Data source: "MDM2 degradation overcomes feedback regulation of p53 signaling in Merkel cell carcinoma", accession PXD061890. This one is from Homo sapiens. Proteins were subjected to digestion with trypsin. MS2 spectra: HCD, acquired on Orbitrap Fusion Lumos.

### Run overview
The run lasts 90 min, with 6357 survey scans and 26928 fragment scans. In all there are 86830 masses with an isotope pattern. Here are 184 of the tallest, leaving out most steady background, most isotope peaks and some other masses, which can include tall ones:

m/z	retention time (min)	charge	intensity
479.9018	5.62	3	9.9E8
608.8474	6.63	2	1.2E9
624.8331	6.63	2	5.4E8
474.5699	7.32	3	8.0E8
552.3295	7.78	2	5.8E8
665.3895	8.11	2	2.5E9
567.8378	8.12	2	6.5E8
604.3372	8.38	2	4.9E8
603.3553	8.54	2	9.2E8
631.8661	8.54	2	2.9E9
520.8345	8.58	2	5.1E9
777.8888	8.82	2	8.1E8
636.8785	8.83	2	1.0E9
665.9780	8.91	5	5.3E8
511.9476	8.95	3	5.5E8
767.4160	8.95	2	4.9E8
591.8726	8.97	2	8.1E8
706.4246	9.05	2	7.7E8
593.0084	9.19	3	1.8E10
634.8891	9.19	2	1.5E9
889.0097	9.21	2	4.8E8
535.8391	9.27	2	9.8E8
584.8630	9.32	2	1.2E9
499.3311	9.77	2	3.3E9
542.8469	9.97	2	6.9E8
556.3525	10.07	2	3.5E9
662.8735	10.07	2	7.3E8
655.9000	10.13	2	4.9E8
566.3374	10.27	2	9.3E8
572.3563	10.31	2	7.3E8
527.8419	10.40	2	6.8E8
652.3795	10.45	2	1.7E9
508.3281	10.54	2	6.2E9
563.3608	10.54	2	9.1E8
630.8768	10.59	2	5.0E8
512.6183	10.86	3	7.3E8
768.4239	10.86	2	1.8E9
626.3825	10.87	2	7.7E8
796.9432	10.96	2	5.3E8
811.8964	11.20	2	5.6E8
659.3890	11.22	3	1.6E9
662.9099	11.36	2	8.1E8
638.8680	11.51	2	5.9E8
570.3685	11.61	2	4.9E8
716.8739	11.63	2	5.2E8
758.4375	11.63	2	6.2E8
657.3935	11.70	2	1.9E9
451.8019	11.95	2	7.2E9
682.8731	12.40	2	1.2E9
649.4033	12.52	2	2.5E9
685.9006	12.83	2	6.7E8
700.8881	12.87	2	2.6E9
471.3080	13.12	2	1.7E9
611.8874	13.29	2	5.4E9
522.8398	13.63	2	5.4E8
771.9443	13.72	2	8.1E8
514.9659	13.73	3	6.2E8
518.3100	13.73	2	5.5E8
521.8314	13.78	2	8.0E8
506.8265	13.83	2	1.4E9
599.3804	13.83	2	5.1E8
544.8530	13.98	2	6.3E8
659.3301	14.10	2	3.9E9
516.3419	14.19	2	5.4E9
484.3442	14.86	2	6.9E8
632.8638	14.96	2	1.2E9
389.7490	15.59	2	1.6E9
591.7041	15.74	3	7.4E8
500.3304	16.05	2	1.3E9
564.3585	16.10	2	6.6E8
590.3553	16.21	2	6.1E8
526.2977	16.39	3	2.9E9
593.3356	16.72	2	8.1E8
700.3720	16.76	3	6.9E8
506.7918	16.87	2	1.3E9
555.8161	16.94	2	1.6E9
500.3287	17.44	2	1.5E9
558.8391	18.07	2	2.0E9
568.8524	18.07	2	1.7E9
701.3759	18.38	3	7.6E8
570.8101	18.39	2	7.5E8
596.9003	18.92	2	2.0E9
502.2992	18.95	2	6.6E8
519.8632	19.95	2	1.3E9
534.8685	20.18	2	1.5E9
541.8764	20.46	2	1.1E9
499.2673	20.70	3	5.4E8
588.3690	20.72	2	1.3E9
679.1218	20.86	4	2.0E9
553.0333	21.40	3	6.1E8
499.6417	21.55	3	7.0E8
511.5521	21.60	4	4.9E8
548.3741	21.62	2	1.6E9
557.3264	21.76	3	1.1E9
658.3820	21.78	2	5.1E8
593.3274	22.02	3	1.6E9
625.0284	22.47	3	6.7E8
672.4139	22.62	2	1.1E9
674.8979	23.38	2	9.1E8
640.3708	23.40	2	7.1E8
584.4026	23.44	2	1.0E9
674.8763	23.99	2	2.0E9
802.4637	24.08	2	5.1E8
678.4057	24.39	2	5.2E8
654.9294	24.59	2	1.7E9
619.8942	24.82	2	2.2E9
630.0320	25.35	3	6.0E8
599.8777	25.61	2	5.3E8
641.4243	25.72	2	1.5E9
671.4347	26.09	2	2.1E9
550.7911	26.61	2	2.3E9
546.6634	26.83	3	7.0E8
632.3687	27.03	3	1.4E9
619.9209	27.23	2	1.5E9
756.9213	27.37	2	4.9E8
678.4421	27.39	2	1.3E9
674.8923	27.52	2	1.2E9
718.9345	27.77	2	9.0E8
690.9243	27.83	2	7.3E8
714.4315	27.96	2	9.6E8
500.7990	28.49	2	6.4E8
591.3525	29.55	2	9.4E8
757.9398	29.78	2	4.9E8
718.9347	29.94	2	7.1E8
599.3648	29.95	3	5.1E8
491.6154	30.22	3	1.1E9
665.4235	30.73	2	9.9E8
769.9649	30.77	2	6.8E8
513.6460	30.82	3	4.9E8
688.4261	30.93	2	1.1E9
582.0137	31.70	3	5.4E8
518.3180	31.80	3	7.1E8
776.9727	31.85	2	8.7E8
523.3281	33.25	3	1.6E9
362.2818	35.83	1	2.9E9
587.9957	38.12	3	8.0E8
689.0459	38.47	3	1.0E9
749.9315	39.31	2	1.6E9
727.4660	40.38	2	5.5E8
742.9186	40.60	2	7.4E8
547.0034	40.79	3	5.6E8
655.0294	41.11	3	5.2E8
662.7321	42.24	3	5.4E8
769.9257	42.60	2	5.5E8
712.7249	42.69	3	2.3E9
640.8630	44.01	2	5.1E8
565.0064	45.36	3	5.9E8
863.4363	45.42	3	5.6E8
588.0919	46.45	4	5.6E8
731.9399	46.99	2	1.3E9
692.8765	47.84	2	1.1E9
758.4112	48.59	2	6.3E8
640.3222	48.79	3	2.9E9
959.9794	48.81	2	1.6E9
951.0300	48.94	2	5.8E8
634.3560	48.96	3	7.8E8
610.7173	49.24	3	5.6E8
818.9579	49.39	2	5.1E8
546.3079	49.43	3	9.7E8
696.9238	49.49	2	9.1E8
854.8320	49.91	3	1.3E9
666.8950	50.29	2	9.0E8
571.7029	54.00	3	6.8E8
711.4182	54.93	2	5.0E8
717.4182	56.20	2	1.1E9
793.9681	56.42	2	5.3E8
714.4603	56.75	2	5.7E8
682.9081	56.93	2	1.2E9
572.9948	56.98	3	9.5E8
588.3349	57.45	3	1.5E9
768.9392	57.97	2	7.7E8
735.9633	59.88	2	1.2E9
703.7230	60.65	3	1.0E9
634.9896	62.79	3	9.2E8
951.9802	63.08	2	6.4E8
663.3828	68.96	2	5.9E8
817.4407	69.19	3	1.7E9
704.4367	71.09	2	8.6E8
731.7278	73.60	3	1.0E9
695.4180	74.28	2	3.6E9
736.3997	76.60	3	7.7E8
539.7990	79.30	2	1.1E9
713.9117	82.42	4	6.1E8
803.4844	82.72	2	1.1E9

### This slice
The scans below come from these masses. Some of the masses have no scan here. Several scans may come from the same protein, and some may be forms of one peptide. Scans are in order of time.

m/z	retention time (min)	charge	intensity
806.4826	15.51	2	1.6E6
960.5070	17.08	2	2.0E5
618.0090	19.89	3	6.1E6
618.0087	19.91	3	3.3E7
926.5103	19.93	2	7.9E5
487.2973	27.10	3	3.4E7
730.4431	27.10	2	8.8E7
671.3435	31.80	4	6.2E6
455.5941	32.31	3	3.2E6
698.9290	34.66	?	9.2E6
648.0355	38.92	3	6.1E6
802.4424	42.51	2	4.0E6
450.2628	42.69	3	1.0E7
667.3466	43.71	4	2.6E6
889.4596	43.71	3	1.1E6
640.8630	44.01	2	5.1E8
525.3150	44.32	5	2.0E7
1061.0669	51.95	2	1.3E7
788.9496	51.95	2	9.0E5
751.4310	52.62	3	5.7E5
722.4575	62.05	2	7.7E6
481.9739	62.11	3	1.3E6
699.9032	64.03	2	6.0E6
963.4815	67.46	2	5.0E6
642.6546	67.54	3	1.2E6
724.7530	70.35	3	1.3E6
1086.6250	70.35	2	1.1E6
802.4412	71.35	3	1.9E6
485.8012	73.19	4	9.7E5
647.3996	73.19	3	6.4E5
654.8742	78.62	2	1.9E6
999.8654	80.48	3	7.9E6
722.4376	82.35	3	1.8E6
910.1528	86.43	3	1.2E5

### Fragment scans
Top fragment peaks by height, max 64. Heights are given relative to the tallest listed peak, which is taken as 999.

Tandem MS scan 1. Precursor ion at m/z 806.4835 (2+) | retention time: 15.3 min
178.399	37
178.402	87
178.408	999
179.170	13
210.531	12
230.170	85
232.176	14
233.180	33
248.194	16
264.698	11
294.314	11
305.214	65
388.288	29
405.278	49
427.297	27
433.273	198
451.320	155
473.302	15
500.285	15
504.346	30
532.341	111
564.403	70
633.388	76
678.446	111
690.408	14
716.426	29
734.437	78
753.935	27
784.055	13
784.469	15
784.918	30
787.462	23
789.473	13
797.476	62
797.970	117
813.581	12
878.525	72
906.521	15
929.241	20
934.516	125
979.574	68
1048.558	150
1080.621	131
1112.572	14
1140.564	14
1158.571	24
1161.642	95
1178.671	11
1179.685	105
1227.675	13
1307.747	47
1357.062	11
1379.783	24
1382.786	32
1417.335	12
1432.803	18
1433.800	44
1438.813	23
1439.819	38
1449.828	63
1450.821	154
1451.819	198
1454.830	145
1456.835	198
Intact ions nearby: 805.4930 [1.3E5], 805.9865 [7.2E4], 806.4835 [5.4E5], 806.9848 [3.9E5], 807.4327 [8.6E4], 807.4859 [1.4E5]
Ions assigned: 451.32 is y1; 564.40 is y2; 678.45 is y3; 878.53 is y5; 979.57 is y6; 1080.62 is y7; 1179.69 is y8; 433.27 is b1; 532.34 is b2; 633.39 is b3; 734.44 is b4; 934.52 is b6; 1048.56 is b7; 1161.64 is b8; 789.47 is y4-H2O; 716.43 is b4-H2O; 787.46 is b5-H2O; 405.28 is a1; 504.35 is a2; 906.52 is a6; 797.48 is precursor-H2O(2+); 797.97 is precursor-NH3(2+); 305.21 is whole tag
Best hit: [TMTpro]-QVTTAENLK[TMTpro] - confident
Source protein: Origin recognition complex subunit 5 (ORC5, O43913)

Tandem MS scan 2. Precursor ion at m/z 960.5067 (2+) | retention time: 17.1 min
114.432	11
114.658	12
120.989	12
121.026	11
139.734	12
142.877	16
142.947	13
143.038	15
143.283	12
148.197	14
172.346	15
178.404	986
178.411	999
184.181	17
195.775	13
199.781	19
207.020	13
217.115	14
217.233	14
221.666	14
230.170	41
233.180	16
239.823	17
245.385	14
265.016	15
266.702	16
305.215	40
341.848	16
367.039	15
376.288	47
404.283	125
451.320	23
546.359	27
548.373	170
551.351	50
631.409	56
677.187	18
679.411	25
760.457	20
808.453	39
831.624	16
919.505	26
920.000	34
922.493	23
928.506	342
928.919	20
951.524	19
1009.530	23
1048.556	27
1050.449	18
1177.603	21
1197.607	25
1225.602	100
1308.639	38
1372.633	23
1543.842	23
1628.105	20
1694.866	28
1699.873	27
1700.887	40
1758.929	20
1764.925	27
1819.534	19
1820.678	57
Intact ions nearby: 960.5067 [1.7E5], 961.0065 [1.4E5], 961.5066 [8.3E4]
Ions assigned: none
Best hit: no confident match

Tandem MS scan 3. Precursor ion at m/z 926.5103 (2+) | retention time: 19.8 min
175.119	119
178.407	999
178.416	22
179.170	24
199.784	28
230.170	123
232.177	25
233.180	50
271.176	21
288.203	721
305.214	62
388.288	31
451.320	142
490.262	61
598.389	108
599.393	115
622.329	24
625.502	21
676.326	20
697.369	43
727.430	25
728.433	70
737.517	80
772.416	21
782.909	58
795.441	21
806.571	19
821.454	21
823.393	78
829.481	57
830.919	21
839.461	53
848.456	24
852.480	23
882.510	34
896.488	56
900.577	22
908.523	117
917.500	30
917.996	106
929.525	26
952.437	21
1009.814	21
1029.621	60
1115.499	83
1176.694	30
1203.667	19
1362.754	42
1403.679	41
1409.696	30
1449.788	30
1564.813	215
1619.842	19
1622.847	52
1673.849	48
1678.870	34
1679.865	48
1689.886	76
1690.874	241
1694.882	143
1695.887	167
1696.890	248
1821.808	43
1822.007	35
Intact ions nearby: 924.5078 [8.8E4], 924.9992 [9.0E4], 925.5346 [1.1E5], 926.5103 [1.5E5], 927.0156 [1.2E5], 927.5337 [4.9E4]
Ions assigned: 175.12 is y1; 288.20 is y2; 490.26 is y4; 676.33 is y6; 823.39 is y7; 952.44 is y8; 1115.50 is y9; 737.52 is b1; 900.58 is b2; 1029.62 is b3; 1176.69 is b4; 1362.75 is b6; 1449.79 is b7; 1564.81 is b8; 782.91 is b8(2+); 271.18 is y2-NH3; 917.50 is precursor-H2O(2+); 918.00 is precursor-NH3(2+); 305.21 is whole tag
Best hit: [TMTpro]-K[TMTpro]YEFGESDLR - confident
Source protein: Cytoplasmic dynein 1 heavy chain 1 (DYNC1H1, Q14204)

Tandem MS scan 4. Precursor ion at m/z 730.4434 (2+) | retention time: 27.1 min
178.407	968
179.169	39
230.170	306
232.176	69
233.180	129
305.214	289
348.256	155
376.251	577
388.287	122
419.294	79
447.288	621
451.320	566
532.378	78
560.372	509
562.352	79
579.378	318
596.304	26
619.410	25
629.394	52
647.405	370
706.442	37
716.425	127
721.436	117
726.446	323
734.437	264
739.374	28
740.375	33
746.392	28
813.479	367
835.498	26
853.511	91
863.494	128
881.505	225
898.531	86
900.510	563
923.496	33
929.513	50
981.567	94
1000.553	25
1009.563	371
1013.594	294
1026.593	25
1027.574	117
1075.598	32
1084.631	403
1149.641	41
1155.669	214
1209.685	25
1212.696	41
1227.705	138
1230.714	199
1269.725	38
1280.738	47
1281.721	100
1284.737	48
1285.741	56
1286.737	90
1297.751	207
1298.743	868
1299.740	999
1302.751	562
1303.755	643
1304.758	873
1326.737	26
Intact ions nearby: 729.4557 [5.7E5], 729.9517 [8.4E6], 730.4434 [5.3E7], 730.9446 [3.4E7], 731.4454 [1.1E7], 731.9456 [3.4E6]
Ions assigned: 451.32 is y1; 579.38 is y2; 726.45 is y3; 813.48 is y4; 900.51 is y5; 1013.59 is y6; 1084.63 is y7; 376.25 is b1; 447.29 is b2; 560.37 is b3; 647.41 is b4; 734.44 is b5; 881.51 is b6; 1009.56 is b7; 562.35 is y2-NH3; 629.39 is b4-H2O; 716.43 is b5-H2O; 863.49 is b6-H2O; 348.26 is a1; 419.29 is a2; 532.38 is a3; 619.41 is a4; 706.44 is a5; 853.51 is a6; 981.57 is a7; 721.44 is precursor-H2O(2+); 305.21 is whole tag
Best hit: [TMTpro]-AALSSFQK[TMTpro] - confident
Source protein: COP9 signalosome complex subunit 2 (COPS2, P61201)

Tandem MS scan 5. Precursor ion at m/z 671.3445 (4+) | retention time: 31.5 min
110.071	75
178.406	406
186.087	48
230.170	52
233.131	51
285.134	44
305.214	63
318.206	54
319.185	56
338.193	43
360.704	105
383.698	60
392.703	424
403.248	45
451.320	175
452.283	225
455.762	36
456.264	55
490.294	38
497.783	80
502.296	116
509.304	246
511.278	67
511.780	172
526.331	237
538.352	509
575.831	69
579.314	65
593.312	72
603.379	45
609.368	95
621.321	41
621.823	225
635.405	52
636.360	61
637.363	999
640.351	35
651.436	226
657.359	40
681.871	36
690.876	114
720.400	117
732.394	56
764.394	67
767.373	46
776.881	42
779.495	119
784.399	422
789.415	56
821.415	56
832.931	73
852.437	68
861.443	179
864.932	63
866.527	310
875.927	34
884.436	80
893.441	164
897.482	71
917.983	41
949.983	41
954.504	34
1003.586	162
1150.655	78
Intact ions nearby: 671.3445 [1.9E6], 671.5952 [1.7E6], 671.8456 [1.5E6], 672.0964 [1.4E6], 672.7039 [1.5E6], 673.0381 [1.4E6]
Ions assigned: 451.32 is y1; 538.35 is y2; 651.44 is y3; 779.50 is y4; 866.53 is y5; 1003.59 is y6; 502.30 is y6(2+); 1150.66 is y7; 575.83 is y7(2+); 640.35 is y8(2+); 690.88 is y9(2+); 764.39 is y10(2+); 821.42 is y11(2+); 864.93 is y12(2+); 893.44 is y13(2+); 949.98 is y14(2+); 452.28 is b1; 509.30 is b2; 637.36 is b3; 784.40 is b4; 897.48 is b5; 954.50 is b6; 681.87 is y9-H2O(2+); 732.39 is y10-CH4SO(2+); 789.42 is y11-CH4SO(2+); 832.93 is y12-CH4SO(2+); 861.44 is y13-CH4SO(2+); 884.44 is y13-H2O(2+); 917.98 is y14-CH4SO(2+); 720.40 is b4-CH4SO; 767.37 is b4-NH3; 609.37 is a3; 186.09 is int GQ; 285.13 is int FH; 110.07 is immonium H; 305.21 is whole tag
Best hit: [TMTpro]-FGQM[Oxidation]LGSNM[Oxidation]TEFHSQISK[TMTpro] - confident
Source protein: Cytoplasmic dynein 1 heavy chain 1 (DYNC1H1, Q14204)

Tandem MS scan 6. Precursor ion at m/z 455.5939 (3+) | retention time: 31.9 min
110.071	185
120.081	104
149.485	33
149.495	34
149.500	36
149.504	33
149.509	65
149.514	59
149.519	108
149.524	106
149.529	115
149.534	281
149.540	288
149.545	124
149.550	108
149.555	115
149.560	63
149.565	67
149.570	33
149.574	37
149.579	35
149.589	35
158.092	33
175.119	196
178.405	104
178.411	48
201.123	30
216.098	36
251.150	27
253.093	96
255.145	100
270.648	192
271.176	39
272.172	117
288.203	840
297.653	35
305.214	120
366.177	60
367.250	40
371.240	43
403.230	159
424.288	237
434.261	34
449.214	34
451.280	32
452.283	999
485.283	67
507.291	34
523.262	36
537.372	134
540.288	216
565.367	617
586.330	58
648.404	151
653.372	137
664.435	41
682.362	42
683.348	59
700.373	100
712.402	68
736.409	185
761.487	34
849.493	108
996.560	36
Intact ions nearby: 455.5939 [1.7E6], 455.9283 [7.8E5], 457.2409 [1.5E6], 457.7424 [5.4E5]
Ions assigned: 175.12 is y1; 288.20 is y2; 403.23 is y3; 540.29 is y4; 270.65 is y4(2+); 653.37 is y5; 452.28 is b1; 565.37 is b2; 712.40 is b3; 158.09 is y1-NH3; 271.18 is y2-NH3; 523.26 is y4-NH3; 736.41 is y6-CH4SO; 849.49 is y7-CH4SO; 648.40 is b3-CH4SO; 761.49 is b4-CH4SO; 424.29 is a1; 537.37 is a2; 434.26 is precursor-CH4SO(3+); 251.15 is int LH; 253.09 is int HD; 366.18 is int LHD; 110.07 is immonium H; 120.08 is immonium F; 305.21 is whole tag
Best hit: [TMTpro]-FIM[Oxidation]LHDIR - confident
Source protein: Trafficking protein particle complex subunit 2 (TRAPPC2, P0DI81)

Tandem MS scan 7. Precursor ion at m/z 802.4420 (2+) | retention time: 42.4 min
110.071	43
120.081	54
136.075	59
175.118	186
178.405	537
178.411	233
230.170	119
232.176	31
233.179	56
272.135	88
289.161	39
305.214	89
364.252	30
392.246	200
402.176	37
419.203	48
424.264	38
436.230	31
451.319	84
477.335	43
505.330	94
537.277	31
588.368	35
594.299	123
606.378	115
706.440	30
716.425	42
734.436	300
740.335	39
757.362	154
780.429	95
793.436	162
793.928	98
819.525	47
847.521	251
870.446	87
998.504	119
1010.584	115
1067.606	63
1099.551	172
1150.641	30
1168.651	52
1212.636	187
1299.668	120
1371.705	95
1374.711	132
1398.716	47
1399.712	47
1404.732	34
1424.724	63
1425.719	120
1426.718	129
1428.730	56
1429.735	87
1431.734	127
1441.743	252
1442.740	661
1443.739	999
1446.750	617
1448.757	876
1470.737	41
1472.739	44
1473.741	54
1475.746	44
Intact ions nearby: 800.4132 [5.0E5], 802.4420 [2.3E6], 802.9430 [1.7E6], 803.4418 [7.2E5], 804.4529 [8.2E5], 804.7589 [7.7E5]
Ions assigned: 175.12 is y1; 289.16 is y2; 436.23 is y3; 537.28 is y4; 594.30 is y5; 757.36 is y6; 870.45 is y7; 998.50 is y8; 1099.55 is y9; 1212.64 is y10; 392.25 is b1; 505.33 is b2; 606.38 is b3; 734.44 is b4; 847.52 is b5; 1010.58 is b6; 1067.61 is b7; 1168.65 is b8; 272.14 is y2-NH3; 419.20 is y3-NH3; 740.34 is y6-NH3; 588.37 is b3-H2O; 716.43 is b4-H2O; 1150.64 is b8-H2O; 364.25 is a1; 477.34 is a2; 706.44 is a4; 819.53 is a5; 793.44 is precursor-H2O(2+); 793.93 is precursor-NH3(2+); 120.08 is immonium F; 136.08 is immonium Y; 305.21 is whole tag
Best hit: [TMTpro]-SLTQIYGTFNR - confident
Source protein: Cytoplasmic dynein 1 heavy chain 1 (DYNC1H1, Q14204)

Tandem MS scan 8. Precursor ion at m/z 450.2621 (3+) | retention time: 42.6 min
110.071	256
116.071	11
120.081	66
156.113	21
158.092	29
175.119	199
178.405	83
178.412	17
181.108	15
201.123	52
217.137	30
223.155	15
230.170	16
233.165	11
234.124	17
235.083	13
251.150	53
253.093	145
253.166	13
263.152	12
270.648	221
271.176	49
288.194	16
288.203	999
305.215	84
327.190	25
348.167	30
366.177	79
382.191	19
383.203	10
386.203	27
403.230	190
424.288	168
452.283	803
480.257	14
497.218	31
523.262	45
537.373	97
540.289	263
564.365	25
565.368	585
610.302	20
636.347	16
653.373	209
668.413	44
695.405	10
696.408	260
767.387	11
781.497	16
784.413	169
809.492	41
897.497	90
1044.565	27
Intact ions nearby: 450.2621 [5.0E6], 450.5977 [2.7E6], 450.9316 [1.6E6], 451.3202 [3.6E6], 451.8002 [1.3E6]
Against scan 6, this peptide measures about 16.00 Da lighter. Shared peaks include that scan's b1, b2, y1, y2, y3, y4, y4(2+) and y5. Shifted by that mass: scan 6's b3 to 696.41.
Ions assigned: 175.12 is y1; 288.20 is y2; 403.23 is y3; 540.29 is y4; 270.65 is y4(2+); 653.37 is y5; 327.19 is y5(2+); 784.41 is y6; 897.50 is y7; 452.28 is b1; 565.37 is b2; 696.41 is b3; 809.49 is b4; 158.09 is y1-NH3; 271.18 is y2-NH3; 386.20 is y3-NH3; 523.26 is y4-NH3; 636.35 is y5-NH3; 767.39 is y6-NH3; 424.29 is a1; 537.37 is a2; 668.41 is a3; 781.50 is a4; 223.16 is int LH-CO; 251.15 is int LH; 253.09 is int HD; 366.18 is int LHD; 382.19 is int MLH; 497.22 is int MLHD; 110.07 is immonium H; 120.08 is immonium F; 305.22 is whole tag
Best hit: [TMTpro]-FIMLHDIR - confident
Source protein: Trafficking protein particle complex subunit 2 (TRAPPC2, P0DI81)

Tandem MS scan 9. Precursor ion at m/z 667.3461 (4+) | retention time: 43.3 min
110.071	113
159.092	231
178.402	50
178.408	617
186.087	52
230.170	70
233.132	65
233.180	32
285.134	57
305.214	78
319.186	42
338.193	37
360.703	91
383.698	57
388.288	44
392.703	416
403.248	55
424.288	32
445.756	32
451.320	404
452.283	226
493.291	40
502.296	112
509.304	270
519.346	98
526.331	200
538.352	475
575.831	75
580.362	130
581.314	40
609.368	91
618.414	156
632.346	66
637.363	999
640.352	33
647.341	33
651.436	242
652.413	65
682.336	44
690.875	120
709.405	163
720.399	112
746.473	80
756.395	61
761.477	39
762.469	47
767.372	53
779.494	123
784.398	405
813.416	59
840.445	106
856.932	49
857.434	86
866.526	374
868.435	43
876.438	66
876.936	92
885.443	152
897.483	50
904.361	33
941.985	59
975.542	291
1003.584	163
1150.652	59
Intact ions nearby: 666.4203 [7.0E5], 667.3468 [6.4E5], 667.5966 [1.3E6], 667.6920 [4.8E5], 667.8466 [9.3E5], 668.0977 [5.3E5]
Against scan 5, this peptide measures about 15.99 Da lighter. The peaks in common include scan 5's y4, y5, y6, y6(2+), y7, y7(2+), y8(2+) and y9(2+). Shifted by that mass, divided by the ion's charge: that scan's y10(2+) to 756.40, y11(2+) to 813.42, y12(2+) to 856.93, y13(2+) to 885.44, y14(2+) to 941.99.
Ions assigned: 451.32 is y1; 538.35 is y2; 651.44 is y3; 779.49 is y4; 866.53 is y5; 1003.58 is y6; 502.30 is y6(2+); 1150.65 is y7; 575.83 is y7(2+); 640.35 is y8(2+); 690.88 is y9(2+); 756.40 is y10(2+); 813.42 is y11(2+); 856.93 is y12(2+); 885.44 is y13(2+); 941.99 is y14(2+); 452.28 is b1; 509.30 is b2; 637.36 is b3; 784.40 is b4; 897.48 is b5; 761.48 is y4-H2O; 762.47 is y4-NH3; 493.29 is y6-H2O(2+); 876.44 is y13-H2O(2+); 876.94 is y13-NH3(2+); 720.40 is b4-CH4SO; 767.37 is b4-NH3; 424.29 is a1; 609.37 is a3; 186.09 is int GQ; 285.13 is int FH; 110.07 is immonium H; 305.21 is whole tag; 857.43 is y12(2+) 13C
Best hit: [TMTpro]-FGQM[Oxidation]LGSNMTEFHSQISK[TMTpro] - confident
Source protein: Cytoplasmic dynein 1 heavy chain 1 (DYNC1H1, Q14204)

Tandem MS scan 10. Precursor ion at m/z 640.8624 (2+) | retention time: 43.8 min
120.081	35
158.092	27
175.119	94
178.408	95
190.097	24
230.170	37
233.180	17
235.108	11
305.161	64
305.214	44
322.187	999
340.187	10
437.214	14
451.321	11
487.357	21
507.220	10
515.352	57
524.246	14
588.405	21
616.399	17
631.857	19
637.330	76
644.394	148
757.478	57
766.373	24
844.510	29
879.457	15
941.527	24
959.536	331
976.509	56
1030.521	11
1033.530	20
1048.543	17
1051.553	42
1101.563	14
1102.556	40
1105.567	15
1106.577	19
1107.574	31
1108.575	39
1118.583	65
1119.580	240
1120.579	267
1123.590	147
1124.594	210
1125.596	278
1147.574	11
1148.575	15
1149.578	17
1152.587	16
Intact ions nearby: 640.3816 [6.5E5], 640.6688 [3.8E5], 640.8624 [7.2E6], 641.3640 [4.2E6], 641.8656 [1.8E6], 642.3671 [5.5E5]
Ions assigned: 175.12 is y1; 322.19 is y2; 437.21 is y3; 524.25 is y4; 637.33 is y5; 766.37 is y6; 879.46 is y7; 515.35 is b2; 644.39 is b3; 757.48 is b4; 844.51 is b5; 959.54 is b6; 158.09 is y1-NH3; 305.16 is y2-NH3; 507.22 is y4-NH3; 941.53 is b6-H2O; 487.36 is a2; 616.40 is a3; 631.86 is precursor-H2O(2+); 120.08 is immonium F; 305.21 is whole tag
Best hit: [TMTpro]-PLELSDFR - confident
Source protein: Lamina-associated polypeptide 2, isoforms beta/gamma (TMPO, P42167)

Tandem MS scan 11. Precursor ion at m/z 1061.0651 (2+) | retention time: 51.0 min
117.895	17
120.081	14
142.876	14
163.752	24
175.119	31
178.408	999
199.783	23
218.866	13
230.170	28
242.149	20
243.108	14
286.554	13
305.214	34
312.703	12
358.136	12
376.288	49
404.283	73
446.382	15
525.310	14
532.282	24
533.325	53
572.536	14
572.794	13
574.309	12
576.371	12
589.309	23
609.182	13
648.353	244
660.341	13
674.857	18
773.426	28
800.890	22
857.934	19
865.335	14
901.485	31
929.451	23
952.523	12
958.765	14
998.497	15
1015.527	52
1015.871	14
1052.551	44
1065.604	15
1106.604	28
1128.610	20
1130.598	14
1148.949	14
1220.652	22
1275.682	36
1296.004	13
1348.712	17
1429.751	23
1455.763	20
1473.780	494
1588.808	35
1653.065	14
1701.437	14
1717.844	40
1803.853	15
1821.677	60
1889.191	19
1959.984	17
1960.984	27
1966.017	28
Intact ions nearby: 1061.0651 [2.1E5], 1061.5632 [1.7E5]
Ions assigned: 175.12 is y1; 532.28 is y5; 660.34 is y6; 773.43 is y7; 901.49 is y8; 1015.53 is y9; 1128.61 is y10; 1275.68 is y11; 1473.78 is y13; 1588.81 is y14; 1717.84 is y15; 404.28 is b1; 533.33 is b2; 648.35 is b3; 1106.60 is b7; 1220.65 is b8; 1348.71 is b9; 998.50 is y9-NH3; 1455.76 is y13-H2O; 376.29 is a1; 1052.55 is precursor-NH3(2+); 242.15 is int QL; 243.11 is int NQ; 120.08 is immonium F; 305.21 is whole tag
Best hit: [TMTpro]-VEDPTFLNQLQSGVNR - confident
Source protein: Cytoplasmic dynein 1 heavy chain 1 (DYNC1H1, Q14204)

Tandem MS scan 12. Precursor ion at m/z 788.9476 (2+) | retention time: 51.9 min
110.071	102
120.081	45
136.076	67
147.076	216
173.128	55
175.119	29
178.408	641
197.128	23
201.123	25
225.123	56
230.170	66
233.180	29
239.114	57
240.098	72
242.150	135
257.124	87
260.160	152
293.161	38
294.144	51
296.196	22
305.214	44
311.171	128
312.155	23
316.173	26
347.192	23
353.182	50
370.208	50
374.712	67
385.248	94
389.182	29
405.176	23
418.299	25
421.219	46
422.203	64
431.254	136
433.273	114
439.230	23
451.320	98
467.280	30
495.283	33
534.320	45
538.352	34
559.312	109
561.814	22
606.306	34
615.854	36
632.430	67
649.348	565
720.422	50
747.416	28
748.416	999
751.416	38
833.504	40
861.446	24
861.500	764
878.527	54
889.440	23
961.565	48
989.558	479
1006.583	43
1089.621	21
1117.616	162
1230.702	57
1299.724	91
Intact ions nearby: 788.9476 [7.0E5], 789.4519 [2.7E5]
Ions assigned: 147.08 is y1; 260.16 is y2; 347.19 is y3; 433.27 is b1; 534.32 is b2; 649.35 is b3; 748.42 is b4; 861.50 is b5; 989.56 is b6; 1117.62 is b7; 1230.70 is b8; 242.15 is y2-H2O; 1299.72 is b9-H2O; 720.42 is a4; 833.50 is a5; 961.57 is a6; 1089.62 is a7; 173.13 is int LS-CO; 201.12 is int LS; 257.12 is int QQ; 370.21 is int LQQ; 305.21 is whole tag
Best hit: [TMTpro]-QTDVLQQLSIQ - confident
Source protein: Cytoplasmic dynein 1 heavy chain 1 (DYNC1H1, Q14204)

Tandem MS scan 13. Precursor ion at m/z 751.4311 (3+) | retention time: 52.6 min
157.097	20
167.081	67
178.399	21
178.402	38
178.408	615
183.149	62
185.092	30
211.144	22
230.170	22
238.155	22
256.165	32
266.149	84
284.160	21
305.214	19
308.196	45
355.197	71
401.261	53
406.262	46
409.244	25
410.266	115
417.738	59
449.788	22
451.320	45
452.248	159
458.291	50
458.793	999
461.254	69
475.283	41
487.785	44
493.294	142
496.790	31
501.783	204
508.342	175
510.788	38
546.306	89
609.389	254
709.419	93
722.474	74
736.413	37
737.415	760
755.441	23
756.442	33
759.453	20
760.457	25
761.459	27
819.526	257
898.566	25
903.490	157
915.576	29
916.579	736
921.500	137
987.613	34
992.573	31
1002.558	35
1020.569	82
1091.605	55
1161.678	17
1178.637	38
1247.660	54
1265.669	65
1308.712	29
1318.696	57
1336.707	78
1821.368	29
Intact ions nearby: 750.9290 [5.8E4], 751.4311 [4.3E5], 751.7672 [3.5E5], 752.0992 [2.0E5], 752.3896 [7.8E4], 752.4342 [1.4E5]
Ions assigned: 451.32 is y1; 508.34 is y2; 609.39 is y3; 722.47 is y4; 819.53 is y5; 410.27 is y5(2+); 916.58 is y6; 458.79 is y6(2+); 987.61 is y7; 1161.68 is y9; 406.26 is b1; 493.29 is b2; 737.42 is b4; 921.50 is b6; 1020.57 is b7; 1091.61 is b8; 1178.64 is b9; 1265.67 is b10; 1336.71 is b11; 401.26 is y5-H2O(2+); 898.57 is y6-H2O; 449.79 is y6-H2O(2+); 475.28 is b2-H2O; 903.49 is b6-H2O; 1002.56 is b7-H2O; 1247.66 is b10-H2O; 1318.70 is b11-H2O; 709.42 is a4; 992.57 is a7; 1308.71 is a11; 157.10 is int SP-CO; 167.08 is int SP-H2O; 183.15 is int PL-CO; 185.09 is int SP; 211.14 is int PL; 266.15 is int APP; 284.16 is int PSV; 308.20 is int PPL; 355.20 is int PSVA; 409.24 is int PPLT; 305.21 is whole tag
Best hit: [TMTpro]-TSPFPSVASSAPPLTGK[TMTpro] - confident
Source protein: POZ-, AT hook-, and zinc finger-containing protein 1 (PATZ1, Q9HBE1)

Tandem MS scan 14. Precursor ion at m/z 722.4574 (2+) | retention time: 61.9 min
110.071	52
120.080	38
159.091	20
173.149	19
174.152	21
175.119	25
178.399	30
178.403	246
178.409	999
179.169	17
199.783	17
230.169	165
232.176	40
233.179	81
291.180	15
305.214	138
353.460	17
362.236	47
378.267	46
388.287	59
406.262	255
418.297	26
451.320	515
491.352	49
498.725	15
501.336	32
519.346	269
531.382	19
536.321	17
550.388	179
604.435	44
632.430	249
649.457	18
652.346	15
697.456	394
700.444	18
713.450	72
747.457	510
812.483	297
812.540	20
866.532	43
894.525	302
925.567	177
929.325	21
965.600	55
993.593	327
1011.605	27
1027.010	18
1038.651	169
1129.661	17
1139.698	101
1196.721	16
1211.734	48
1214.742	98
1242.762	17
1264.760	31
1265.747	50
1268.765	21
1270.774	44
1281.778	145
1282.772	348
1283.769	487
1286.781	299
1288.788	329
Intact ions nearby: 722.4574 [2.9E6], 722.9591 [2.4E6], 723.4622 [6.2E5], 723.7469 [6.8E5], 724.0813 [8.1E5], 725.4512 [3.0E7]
Ions assigned: 451.32 is y1; 550.39 is y2; 697.46 is y3; 812.48 is y4; 925.57 is y5; 1038.65 is y6; 406.26 is b1; 519.35 is b2; 632.43 is b3; 747.46 is b4; 894.53 is b5; 993.59 is b6; 501.34 is b2-H2O; 378.27 is a1; 491.35 is a2; 604.44 is a3; 866.53 is a5; 965.60 is a6; 713.45 is precursor-H2O(2+); 120.08 is immonium F; 305.21 is whole tag
Best hit: [TMTpro]-TLIDFVK[TMTpro] - confident
Source protein: Secretogranin-3 (SCG3, Q8WXD2)

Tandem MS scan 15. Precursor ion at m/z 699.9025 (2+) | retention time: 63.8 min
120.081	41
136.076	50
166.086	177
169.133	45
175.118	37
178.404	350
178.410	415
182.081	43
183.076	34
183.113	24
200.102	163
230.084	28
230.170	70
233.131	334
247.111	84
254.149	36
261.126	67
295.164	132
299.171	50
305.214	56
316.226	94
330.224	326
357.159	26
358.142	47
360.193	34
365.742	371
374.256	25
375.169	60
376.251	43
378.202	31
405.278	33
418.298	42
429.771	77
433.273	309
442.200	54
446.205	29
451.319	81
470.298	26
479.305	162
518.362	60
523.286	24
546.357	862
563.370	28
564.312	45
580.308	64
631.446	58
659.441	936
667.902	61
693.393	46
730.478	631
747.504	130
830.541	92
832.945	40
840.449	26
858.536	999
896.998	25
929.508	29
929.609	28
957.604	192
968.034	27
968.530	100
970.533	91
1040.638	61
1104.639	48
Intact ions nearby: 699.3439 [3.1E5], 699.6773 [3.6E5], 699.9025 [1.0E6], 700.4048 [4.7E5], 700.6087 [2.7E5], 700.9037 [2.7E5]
Ions assigned: 182.08 is y1; 295.16 is y2; 442.20 is y3; 433.27 is b1; 546.36 is b2; 659.44 is b3; 730.48 is b4; 858.54 is b5; 957.60 is b6; 1104.64 is b7; 378.20 is y3-CH4SO; 1040.64 is b7-CH4SO; 405.28 is a1; 518.36 is a2; 631.45 is a3; 830.54 is a5; 929.61 is a6; 667.90 is precursor-CH4SO(2+); 200.10 is int AQ; 233.13 is int M[Oxidation]L-CO; 247.11 is int VM[Oxidation]; 261.13 is int M[Oxidation]L; 299.17 is int AQV; 360.19 is int VM[Oxidation]L; 375.17 is int QVM[Oxidation]; 446.21 is int AQVM[Oxidation]; 136.08 is immonium Y; 305.21 is whole tag
Best hit: [TMTpro]-QLIAQVM[Oxidation]LY - confident
Source protein: Cytoplasmic dynein 1 heavy chain 1 (DYNC1H1, Q14204)

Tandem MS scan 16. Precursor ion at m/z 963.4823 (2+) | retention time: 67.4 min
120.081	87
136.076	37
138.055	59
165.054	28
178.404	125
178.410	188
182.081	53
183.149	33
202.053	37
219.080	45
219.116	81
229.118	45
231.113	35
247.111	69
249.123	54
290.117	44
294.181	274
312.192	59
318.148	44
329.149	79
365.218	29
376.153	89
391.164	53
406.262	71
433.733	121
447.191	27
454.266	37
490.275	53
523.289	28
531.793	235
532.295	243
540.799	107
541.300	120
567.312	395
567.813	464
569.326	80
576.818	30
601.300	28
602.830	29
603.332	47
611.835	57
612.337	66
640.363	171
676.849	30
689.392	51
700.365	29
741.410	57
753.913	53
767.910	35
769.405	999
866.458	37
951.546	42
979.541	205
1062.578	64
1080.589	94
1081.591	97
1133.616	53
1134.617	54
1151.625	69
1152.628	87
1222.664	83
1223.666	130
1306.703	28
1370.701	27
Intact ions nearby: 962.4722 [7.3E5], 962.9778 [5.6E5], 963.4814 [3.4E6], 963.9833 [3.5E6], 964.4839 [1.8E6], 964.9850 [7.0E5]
Ions assigned: 182.08 is y1; 329.15 is y2; 406.26 is b1; 569.33 is b2; 640.36 is b3; 769.41 is b4; 866.46 is b5; 979.54 is b6; 1080.59 is b7; 1151.63 is b8; 1222.66 is b9; 1062.58 is b7-H2O; 1133.62 is b8-H2O; 741.41 is a4; 951.55 is a6; 290.12 is int AAM[Oxidation]; 294.18 is int PLT-H2O; 312.19 is int PLT; 318.15 is int AM[Oxidation]V; 376.15 is int M[Oxidation]VE; 391.16 is int TAAM[Oxidation]; 447.19 is int AM[Oxidation]VE; 454.27 is int PLTAA; 601.30 is int PLTAAM[Oxidation]; 120.08 is immonium F; 136.08 is immonium Y; 1081.59 is b7 13C; 1134.62 is b8-H2O 13C; 1152.63 is b8 13C
Best hit: [TMTpro]-TYAEPLTAAM[Oxidation]VEFY - confident
Source protein: Cytoplasmic dynein 1 heavy chain 1 (DYNC1H1, Q14204)

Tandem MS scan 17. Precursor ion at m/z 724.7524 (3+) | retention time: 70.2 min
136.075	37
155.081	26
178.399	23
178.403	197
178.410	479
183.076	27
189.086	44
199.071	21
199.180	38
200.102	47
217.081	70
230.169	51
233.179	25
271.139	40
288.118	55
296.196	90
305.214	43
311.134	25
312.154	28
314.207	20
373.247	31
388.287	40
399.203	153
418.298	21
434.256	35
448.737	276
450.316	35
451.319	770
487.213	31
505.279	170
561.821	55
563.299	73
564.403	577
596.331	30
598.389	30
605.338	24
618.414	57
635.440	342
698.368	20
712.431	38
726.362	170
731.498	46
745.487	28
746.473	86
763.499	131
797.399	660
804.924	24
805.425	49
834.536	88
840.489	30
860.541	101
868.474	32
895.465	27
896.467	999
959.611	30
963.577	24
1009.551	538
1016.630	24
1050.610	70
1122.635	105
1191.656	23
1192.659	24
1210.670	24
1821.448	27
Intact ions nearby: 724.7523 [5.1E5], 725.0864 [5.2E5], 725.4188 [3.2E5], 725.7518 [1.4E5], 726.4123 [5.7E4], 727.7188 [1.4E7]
Ions assigned: 451.32 is y1; 564.40 is y2; 635.44 is y3; 763.50 is y4; 834.54 is y5; 963.58 is y6; 1050.61 is y7; 434.26 is b1; 563.30 is b2; 726.36 is b3; 797.40 is b4; 896.47 is b5; 1009.55 is b6; 1122.64 is b7; 618.41 is y3-NH3; 745.49 is y4-H2O; 746.47 is y4-NH3; 1191.66 is b8-H2O; 698.37 is a3; 868.47 is a5; 189.09 is int SE-CO; 199.07 is int SE-H2O; 200.10 is int AQ; 217.08 is int SE; 271.14 is int AQA; 288.12 is int SEA; 296.20 is int LIS-H2O; 314.21 is int LIS; 136.08 is immonium Y; 305.21 is whole tag; 1192.66 is b8-H2O 13C
Best hit: [TMTpro]-EEYAVLISEAQAIK[TMTpro] - confident
Source protein: Cytoplasmic dynein 1 heavy chain 1 (DYNC1H1, Q14204)
Probably mixed in: [TMTpro]-LSLLEVGC[Carbamidomethyl]GTGANFK[TMTpro] (3+), giving 598.39 is y2; 712.43 is y3; 731.50 is b4; 840.49 is y5; 860.54 is b5; 959.61 is b6; 1016.63 is b7

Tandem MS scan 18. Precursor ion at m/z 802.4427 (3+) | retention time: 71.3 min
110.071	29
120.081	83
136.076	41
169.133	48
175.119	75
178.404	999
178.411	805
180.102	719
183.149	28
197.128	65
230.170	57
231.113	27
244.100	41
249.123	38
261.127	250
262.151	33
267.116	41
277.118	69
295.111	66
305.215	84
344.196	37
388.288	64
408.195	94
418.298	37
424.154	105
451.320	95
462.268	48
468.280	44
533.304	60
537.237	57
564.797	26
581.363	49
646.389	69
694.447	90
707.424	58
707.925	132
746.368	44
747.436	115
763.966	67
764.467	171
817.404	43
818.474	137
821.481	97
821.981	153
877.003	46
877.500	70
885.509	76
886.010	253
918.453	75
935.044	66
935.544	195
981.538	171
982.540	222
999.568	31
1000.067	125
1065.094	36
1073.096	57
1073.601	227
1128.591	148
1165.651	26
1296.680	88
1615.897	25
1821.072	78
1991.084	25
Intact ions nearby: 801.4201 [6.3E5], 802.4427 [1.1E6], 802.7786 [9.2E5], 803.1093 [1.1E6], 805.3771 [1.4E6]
Ions assigned: 175.12 is y1; 262.15 is y2; 462.27 is y4; 533.30 is y5; 646.39 is y6; 747.44 is y7; 818.47 is y8; 981.54 is y9; 707.42 is y10(2+); 763.97 is y11(2+); 821.48 is y12(2+); 885.51 is y13(2+); 935.04 is y14(2+); 999.57 is y15(2+); 1073.10 is y16(2+); 261.13 is b2; 408.20 is b3; 537.24 is b4; 344.20 is y3-NH3; 877.00 is y13-NH3(2+); 197.13 is b2-CH4SO; 424.15 is int M[Oxidation]FE; 120.08 is immonium F; 136.08 is immonium Y; 305.22 is whole tag; 821.98 is y12(2+) 13C; 877.50 is y13-NH3(2+) 13C
Best hit: IM[Oxidation]FEVQDLK[TMTpro]YATLATVSR - confident
Source protein: Cytoplasmic dynein 1 heavy chain 1 (DYNC1H1, Q14204)

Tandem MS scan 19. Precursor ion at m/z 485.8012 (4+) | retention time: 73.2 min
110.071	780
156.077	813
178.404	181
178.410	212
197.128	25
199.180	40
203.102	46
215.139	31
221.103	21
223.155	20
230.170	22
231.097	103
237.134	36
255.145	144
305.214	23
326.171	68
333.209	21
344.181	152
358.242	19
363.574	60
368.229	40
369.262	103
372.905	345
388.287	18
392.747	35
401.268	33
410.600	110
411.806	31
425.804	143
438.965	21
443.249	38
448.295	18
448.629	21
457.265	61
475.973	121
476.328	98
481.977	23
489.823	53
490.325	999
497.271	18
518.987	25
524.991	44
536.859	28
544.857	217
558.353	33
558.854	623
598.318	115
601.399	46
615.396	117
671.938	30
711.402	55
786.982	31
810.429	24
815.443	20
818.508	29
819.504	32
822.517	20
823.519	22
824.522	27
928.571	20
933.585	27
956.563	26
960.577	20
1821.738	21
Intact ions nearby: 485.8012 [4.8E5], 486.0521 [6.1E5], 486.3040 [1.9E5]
Ions assigned: 156.08 is y1; 255.15 is y2; 368.23 is y3; 497.27 is y4; 598.32 is y5; 711.40 is y6; 369.26 is b1(2+); 425.80 is b2(2+); 490.33 is b3(2+); 558.85 is b4(2+); 372.91 is b4(3+); 615.40 is b5(2+); 410.60 is b5(3+); 671.94 is b6(2+); 448.30 is b6(3+); 481.98 is b7(3+); 786.98 is b8(2+); 524.99 is b8(3+); 237.13 is y2-H2O; 197.13 is int IT-H2O; 203.10 is int TE-CO; 215.14 is int IT; 231.10 is int TE; 326.17 is int ITE-H2O; 344.18 is int ITE; 443.25 is int TELV; 457.27 is int LITE; 110.07 is immonium H; 305.21 is whole tag; 448.63 is b6(3+) 13C
Best hit: [TMTpro]-K[TMTpro]LEHLITELVH - confident
Source protein: Cytoplasmic dynein 1 heavy chain 1 (DYNC1H1, Q14204)

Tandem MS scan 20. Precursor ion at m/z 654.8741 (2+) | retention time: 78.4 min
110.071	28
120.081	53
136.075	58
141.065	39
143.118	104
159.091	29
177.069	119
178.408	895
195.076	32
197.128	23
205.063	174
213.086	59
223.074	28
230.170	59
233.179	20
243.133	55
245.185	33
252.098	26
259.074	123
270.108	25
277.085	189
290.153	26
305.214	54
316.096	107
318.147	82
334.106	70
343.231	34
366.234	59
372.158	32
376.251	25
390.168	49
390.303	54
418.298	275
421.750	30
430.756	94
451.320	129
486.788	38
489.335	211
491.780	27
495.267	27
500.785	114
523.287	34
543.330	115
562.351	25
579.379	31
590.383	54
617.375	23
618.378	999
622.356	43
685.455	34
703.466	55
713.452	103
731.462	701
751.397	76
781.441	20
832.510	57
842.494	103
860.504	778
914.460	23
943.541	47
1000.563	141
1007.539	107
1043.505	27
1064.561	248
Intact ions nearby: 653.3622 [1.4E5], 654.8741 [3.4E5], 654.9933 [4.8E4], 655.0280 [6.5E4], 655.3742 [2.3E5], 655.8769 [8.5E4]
Ions assigned: 245.19 is y2; 418.30 is b1; 489.34 is b2; 618.38 is b3; 731.46 is b4; 860.50 is b5; 1007.54 is b6; 1064.56 is b7; 713.45 is b4-H2O; 842.49 is b5-H2O; 943.54 is b6-CH4SO; 1000.56 is b7-CH4SO; 390.30 is a1; 590.38 is a3; 703.47 is a4; 832.51 is a5; 177.07 is int M[Oxidation]G-CO; 205.06 is int M[Oxidation]G; 243.13 is int EL; 259.07 is int EM[Oxidation]-H2O; 277.09 is int EM[Oxidation]; 316.10 is int EM[Oxidation]G-H2O; 318.15 is int M[Oxidation]GL; 334.11 is int EM[Oxidation]G; 372.16 is int LEM[Oxidation]-H2O; 390.17 is int LEM[Oxidation]; 305.21 is whole tag
Best hit: [TMTpro]-IAELEM[Oxidation]GLL - confident
Source protein: Cytoplasmic dynein 1 heavy chain 1 (DYNC1H1, Q14204)

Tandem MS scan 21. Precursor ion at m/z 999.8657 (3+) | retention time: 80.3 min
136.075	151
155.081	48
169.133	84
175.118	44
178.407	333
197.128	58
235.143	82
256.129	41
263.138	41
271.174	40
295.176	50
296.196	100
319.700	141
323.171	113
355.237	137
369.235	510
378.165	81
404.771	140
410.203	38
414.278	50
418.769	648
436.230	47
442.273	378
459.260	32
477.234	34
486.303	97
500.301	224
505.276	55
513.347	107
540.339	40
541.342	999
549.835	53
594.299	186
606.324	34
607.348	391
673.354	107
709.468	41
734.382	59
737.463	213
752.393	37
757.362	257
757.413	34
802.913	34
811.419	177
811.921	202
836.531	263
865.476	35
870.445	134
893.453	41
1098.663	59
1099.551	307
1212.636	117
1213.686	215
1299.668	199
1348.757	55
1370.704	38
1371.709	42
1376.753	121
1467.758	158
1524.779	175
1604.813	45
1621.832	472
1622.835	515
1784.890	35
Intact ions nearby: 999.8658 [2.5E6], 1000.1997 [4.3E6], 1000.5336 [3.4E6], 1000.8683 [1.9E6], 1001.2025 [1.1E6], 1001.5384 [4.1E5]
Compared with scan 7, this peptide measures about 1393.71 Da heavier. The peaks in common include scan 7's y1, y3, y5, y6, y7, y9 and y10.
Ions assigned: 175.12 is y1; 436.23 is y3; 594.30 is y5; 757.36 is y6; 870.45 is y7; 1099.55 is y9; 1212.64 is y10; 1299.67 is y11; 1370.70 is y12; 1467.76 is y13; 734.38 is y13(2+); 1524.78 is y14; 1621.83 is y15; 811.42 is y15(2+); 1784.89 is y16; 442.27 is b1; 541.34 is b2; 271.17 is b2(2+); 319.70 is b3(2+); 737.46 is b4; 369.24 is b4(2+); 836.53 is b5; 418.77 is b5(2+); 500.30 is b6(2+); 1098.66 is b7; 549.84 is b7(2+); 1213.69 is b8; 607.35 is b8(2+); 1376.75 is b9; 1604.81 is y15-NH3; 802.91 is y15-NH3(2+); 414.28 is a1; 513.35 is a2; 709.47 is a4; 1348.76 is a9; 155.08 is int PG; 169.13 is int VP-CO; 197.13 is int VP; 235.14 is int VY-CO; 256.13 is int PAS; 263.14 is int VY; 296.20 is int VPV; 323.17 is int PGPA; 378.17 is int YVD; 410.20 is int PGPAS; 459.26 is int PVVY; 477.23 is int VYVD; 673.35 is int PVVYVD; 136.08 is immonium Y; 811.92 is y15(2+) 13C; 1371.71 is y12 13C; 1622.84 is y15 13C
Best hit: [TMTpro]-HVPVVYVDYPGPASLTQIYGTFNR - confident
Source protein: Cytoplasmic dynein 1 heavy chain 1 (DYNC1H1, Q14204)

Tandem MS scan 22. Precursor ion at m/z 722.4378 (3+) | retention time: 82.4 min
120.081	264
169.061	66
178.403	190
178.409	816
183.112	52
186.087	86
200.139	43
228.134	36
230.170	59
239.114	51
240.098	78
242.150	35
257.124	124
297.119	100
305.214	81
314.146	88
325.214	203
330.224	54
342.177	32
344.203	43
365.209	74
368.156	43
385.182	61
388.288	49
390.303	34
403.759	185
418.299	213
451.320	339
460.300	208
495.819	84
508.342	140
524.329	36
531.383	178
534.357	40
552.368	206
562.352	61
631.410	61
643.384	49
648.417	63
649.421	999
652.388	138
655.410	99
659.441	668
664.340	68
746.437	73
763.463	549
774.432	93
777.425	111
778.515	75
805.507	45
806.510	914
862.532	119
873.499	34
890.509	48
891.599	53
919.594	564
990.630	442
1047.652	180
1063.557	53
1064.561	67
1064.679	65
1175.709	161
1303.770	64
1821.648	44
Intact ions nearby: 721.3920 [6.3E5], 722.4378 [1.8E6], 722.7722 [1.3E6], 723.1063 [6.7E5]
Ions assigned: 451.32 is y1; 552.37 is y2; 649.42 is y3; 325.21 is y3(2+); 763.46 is y4; 862.53 is y5; 418.30 is b1; 531.38 is b2; 659.44 is b3; 806.51 is b4; 919.59 is b5; 990.63 is b6; 1047.65 is b7; 1175.71 is b8; 1303.77 is b9; 534.36 is y2-H2O; 631.41 is y3-H2O; 746.44 is y4-NH3; 390.30 is a1; 778.52 is a4; 891.60 is a5; 186.09 is int GQ; 200.14 is int QV-CO; 228.13 is int QV; 242.15 is int LQ; 257.12 is int QQ; 314.15 is int GQQ; 342.18 is int QVN; 385.18 is int AGQQ; 120.08 is immonium F; 305.21 is whole tag
Best hit: [TMTpro]-LLQFLAGQQVNPTK[TMTpro] - confident
Source protein: Checkpoint protein HUS1 (HUS1, O60921)

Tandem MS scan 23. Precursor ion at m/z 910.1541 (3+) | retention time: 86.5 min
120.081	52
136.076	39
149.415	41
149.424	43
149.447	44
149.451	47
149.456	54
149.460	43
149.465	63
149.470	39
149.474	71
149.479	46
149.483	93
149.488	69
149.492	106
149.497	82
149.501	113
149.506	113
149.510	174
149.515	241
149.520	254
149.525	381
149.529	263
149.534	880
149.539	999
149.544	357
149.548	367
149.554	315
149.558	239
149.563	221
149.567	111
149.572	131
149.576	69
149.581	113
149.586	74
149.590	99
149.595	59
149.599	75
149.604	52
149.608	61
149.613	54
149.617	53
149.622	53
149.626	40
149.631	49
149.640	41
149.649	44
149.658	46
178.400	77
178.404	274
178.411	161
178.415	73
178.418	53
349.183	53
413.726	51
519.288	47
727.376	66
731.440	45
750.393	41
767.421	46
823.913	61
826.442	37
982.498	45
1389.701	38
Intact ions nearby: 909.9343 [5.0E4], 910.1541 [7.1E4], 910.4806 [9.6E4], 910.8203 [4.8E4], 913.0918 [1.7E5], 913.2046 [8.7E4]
Ions assigned: 349.18 is y3; 519.29 is y5; 731.44 is y7; 1389.70 is y13; 727.38 is b4; 826.44 is b5; 982.50 is b7-H2O; 120.08 is immonium F
Best hit: [TMTpro]-M[Oxidation]FAGVSSIILNEDNSVVLGISSR - fairly confident
Source protein: Cytoplasmic dynein 1 heavy chain 1 (DYNC1H1, Q14204)

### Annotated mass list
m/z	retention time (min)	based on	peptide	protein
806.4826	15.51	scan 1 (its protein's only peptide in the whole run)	[TMTpro]-QVTTAENLK[TMTpro]	ORC5 (rests on one peptide)
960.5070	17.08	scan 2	unknown	-
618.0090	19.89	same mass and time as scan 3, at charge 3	[TMTpro]-K[TMTpro]YEFGESDLR	DYNC1H1
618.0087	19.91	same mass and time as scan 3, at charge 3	[TMTpro]-K[TMTpro]YEFGESDLR	DYNC1H1
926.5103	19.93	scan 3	[TMTpro]-K[TMTpro]YEFGESDLR	DYNC1H1
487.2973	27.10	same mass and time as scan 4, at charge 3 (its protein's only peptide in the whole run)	[TMTpro]-AALSSFQK[TMTpro]	COPS2 (rests on one peptide)
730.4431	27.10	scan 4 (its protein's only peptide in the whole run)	[TMTpro]-AALSSFQK[TMTpro]	COPS2 (rests on one peptide)
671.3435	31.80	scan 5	[TMTpro]-FGQM[Oxidation]LGSNM[Oxidation]TEFHSQISK[TMTpro]	DYNC1H1
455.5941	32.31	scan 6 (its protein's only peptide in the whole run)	[TMTpro]-FIM[Oxidation]LHDIR	TRAPPC2 (rests on one peptide)
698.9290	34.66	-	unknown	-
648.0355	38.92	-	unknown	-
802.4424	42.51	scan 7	[TMTpro]-SLTQIYGTFNR	DYNC1H1
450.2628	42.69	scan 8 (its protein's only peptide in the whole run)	[TMTpro]-FIMLHDIR	TRAPPC2 (rests on one peptide)
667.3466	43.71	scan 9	[TMTpro]-FGQM[Oxidation]LGSNMTEFHSQISK[TMTpro]	DYNC1H1
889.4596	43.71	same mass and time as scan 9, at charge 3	[TMTpro]-FGQM[Oxidation]LGSNMTEFHSQISK[TMTpro]	DYNC1H1
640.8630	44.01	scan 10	[TMTpro]-PLELSDFR	TMPO
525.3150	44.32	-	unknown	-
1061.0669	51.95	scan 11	[TMTpro]-VEDPTFLNQLQSGVNR	DYNC1H1
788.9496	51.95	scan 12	[TMTpro]-QTDVLQQLSIQ	DYNC1H1
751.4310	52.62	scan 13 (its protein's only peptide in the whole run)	[TMTpro]-TSPFPSVASSAPPLTGK[TMTpro]	PATZ1 (rests on one peptide)
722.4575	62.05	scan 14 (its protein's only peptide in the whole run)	[TMTpro]-TLIDFVK[TMTpro]	SCG3 (rests on one peptide)
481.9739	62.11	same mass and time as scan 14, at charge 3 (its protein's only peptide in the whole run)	[TMTpro]-TLIDFVK[TMTpro]	SCG3 (rests on one peptide)
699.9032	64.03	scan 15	[TMTpro]-QLIAQVM[Oxidation]LY	DYNC1H1
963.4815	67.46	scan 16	[TMTpro]-TYAEPLTAAM[Oxidation]VEFY	DYNC1H1
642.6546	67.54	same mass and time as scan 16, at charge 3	[TMTpro]-TYAEPLTAAM[Oxidation]VEFY	DYNC1H1
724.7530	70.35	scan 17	[TMTpro]-EEYAVLISEAQAIK[TMTpro]	DYNC1H1
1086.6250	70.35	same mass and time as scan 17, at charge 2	[TMTpro]-EEYAVLISEAQAIK[TMTpro]	DYNC1H1
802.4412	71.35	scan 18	IM[Oxidation]FEVQDLK[TMTpro]YATLATVSR	DYNC1H1
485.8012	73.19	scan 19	[TMTpro]-K[TMTpro]LEHLITELVH	DYNC1H1
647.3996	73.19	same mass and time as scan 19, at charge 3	[TMTpro]-K[TMTpro]LEHLITELVH	DYNC1H1
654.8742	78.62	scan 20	[TMTpro]-IAELEM[Oxidation]GLL	DYNC1H1
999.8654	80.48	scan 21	[TMTpro]-HVPVVYVDYPGPASLTQIYGTFNR	DYNC1H1
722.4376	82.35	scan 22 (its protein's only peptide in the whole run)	[TMTpro]-LLQFLAGQQVNPTK[TMTpro]	HUS1 (rests on one peptide)
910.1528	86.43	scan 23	[TMTpro]-M[Oxidation]FAGVSSIILNEDNSVVLGISSR	DYNC1H1

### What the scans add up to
- Scans 3, 5, 7, 9, 11, 12, 15, 16, 17, 18, 19, 20, 21 and 23: 13 peptides of Cytoplasmic dynein 1 heavy chain 1 (DYNC1H1, Q14204). These scans cover residues 186-194, 236-251, 1131-1148, 1657-1679, 1807-1817, 1850-1860, 2047-2055, 2341-2358, 2730-2753, 2764-2777, 3449-3462 and 4204-4213 of its 4646 residues.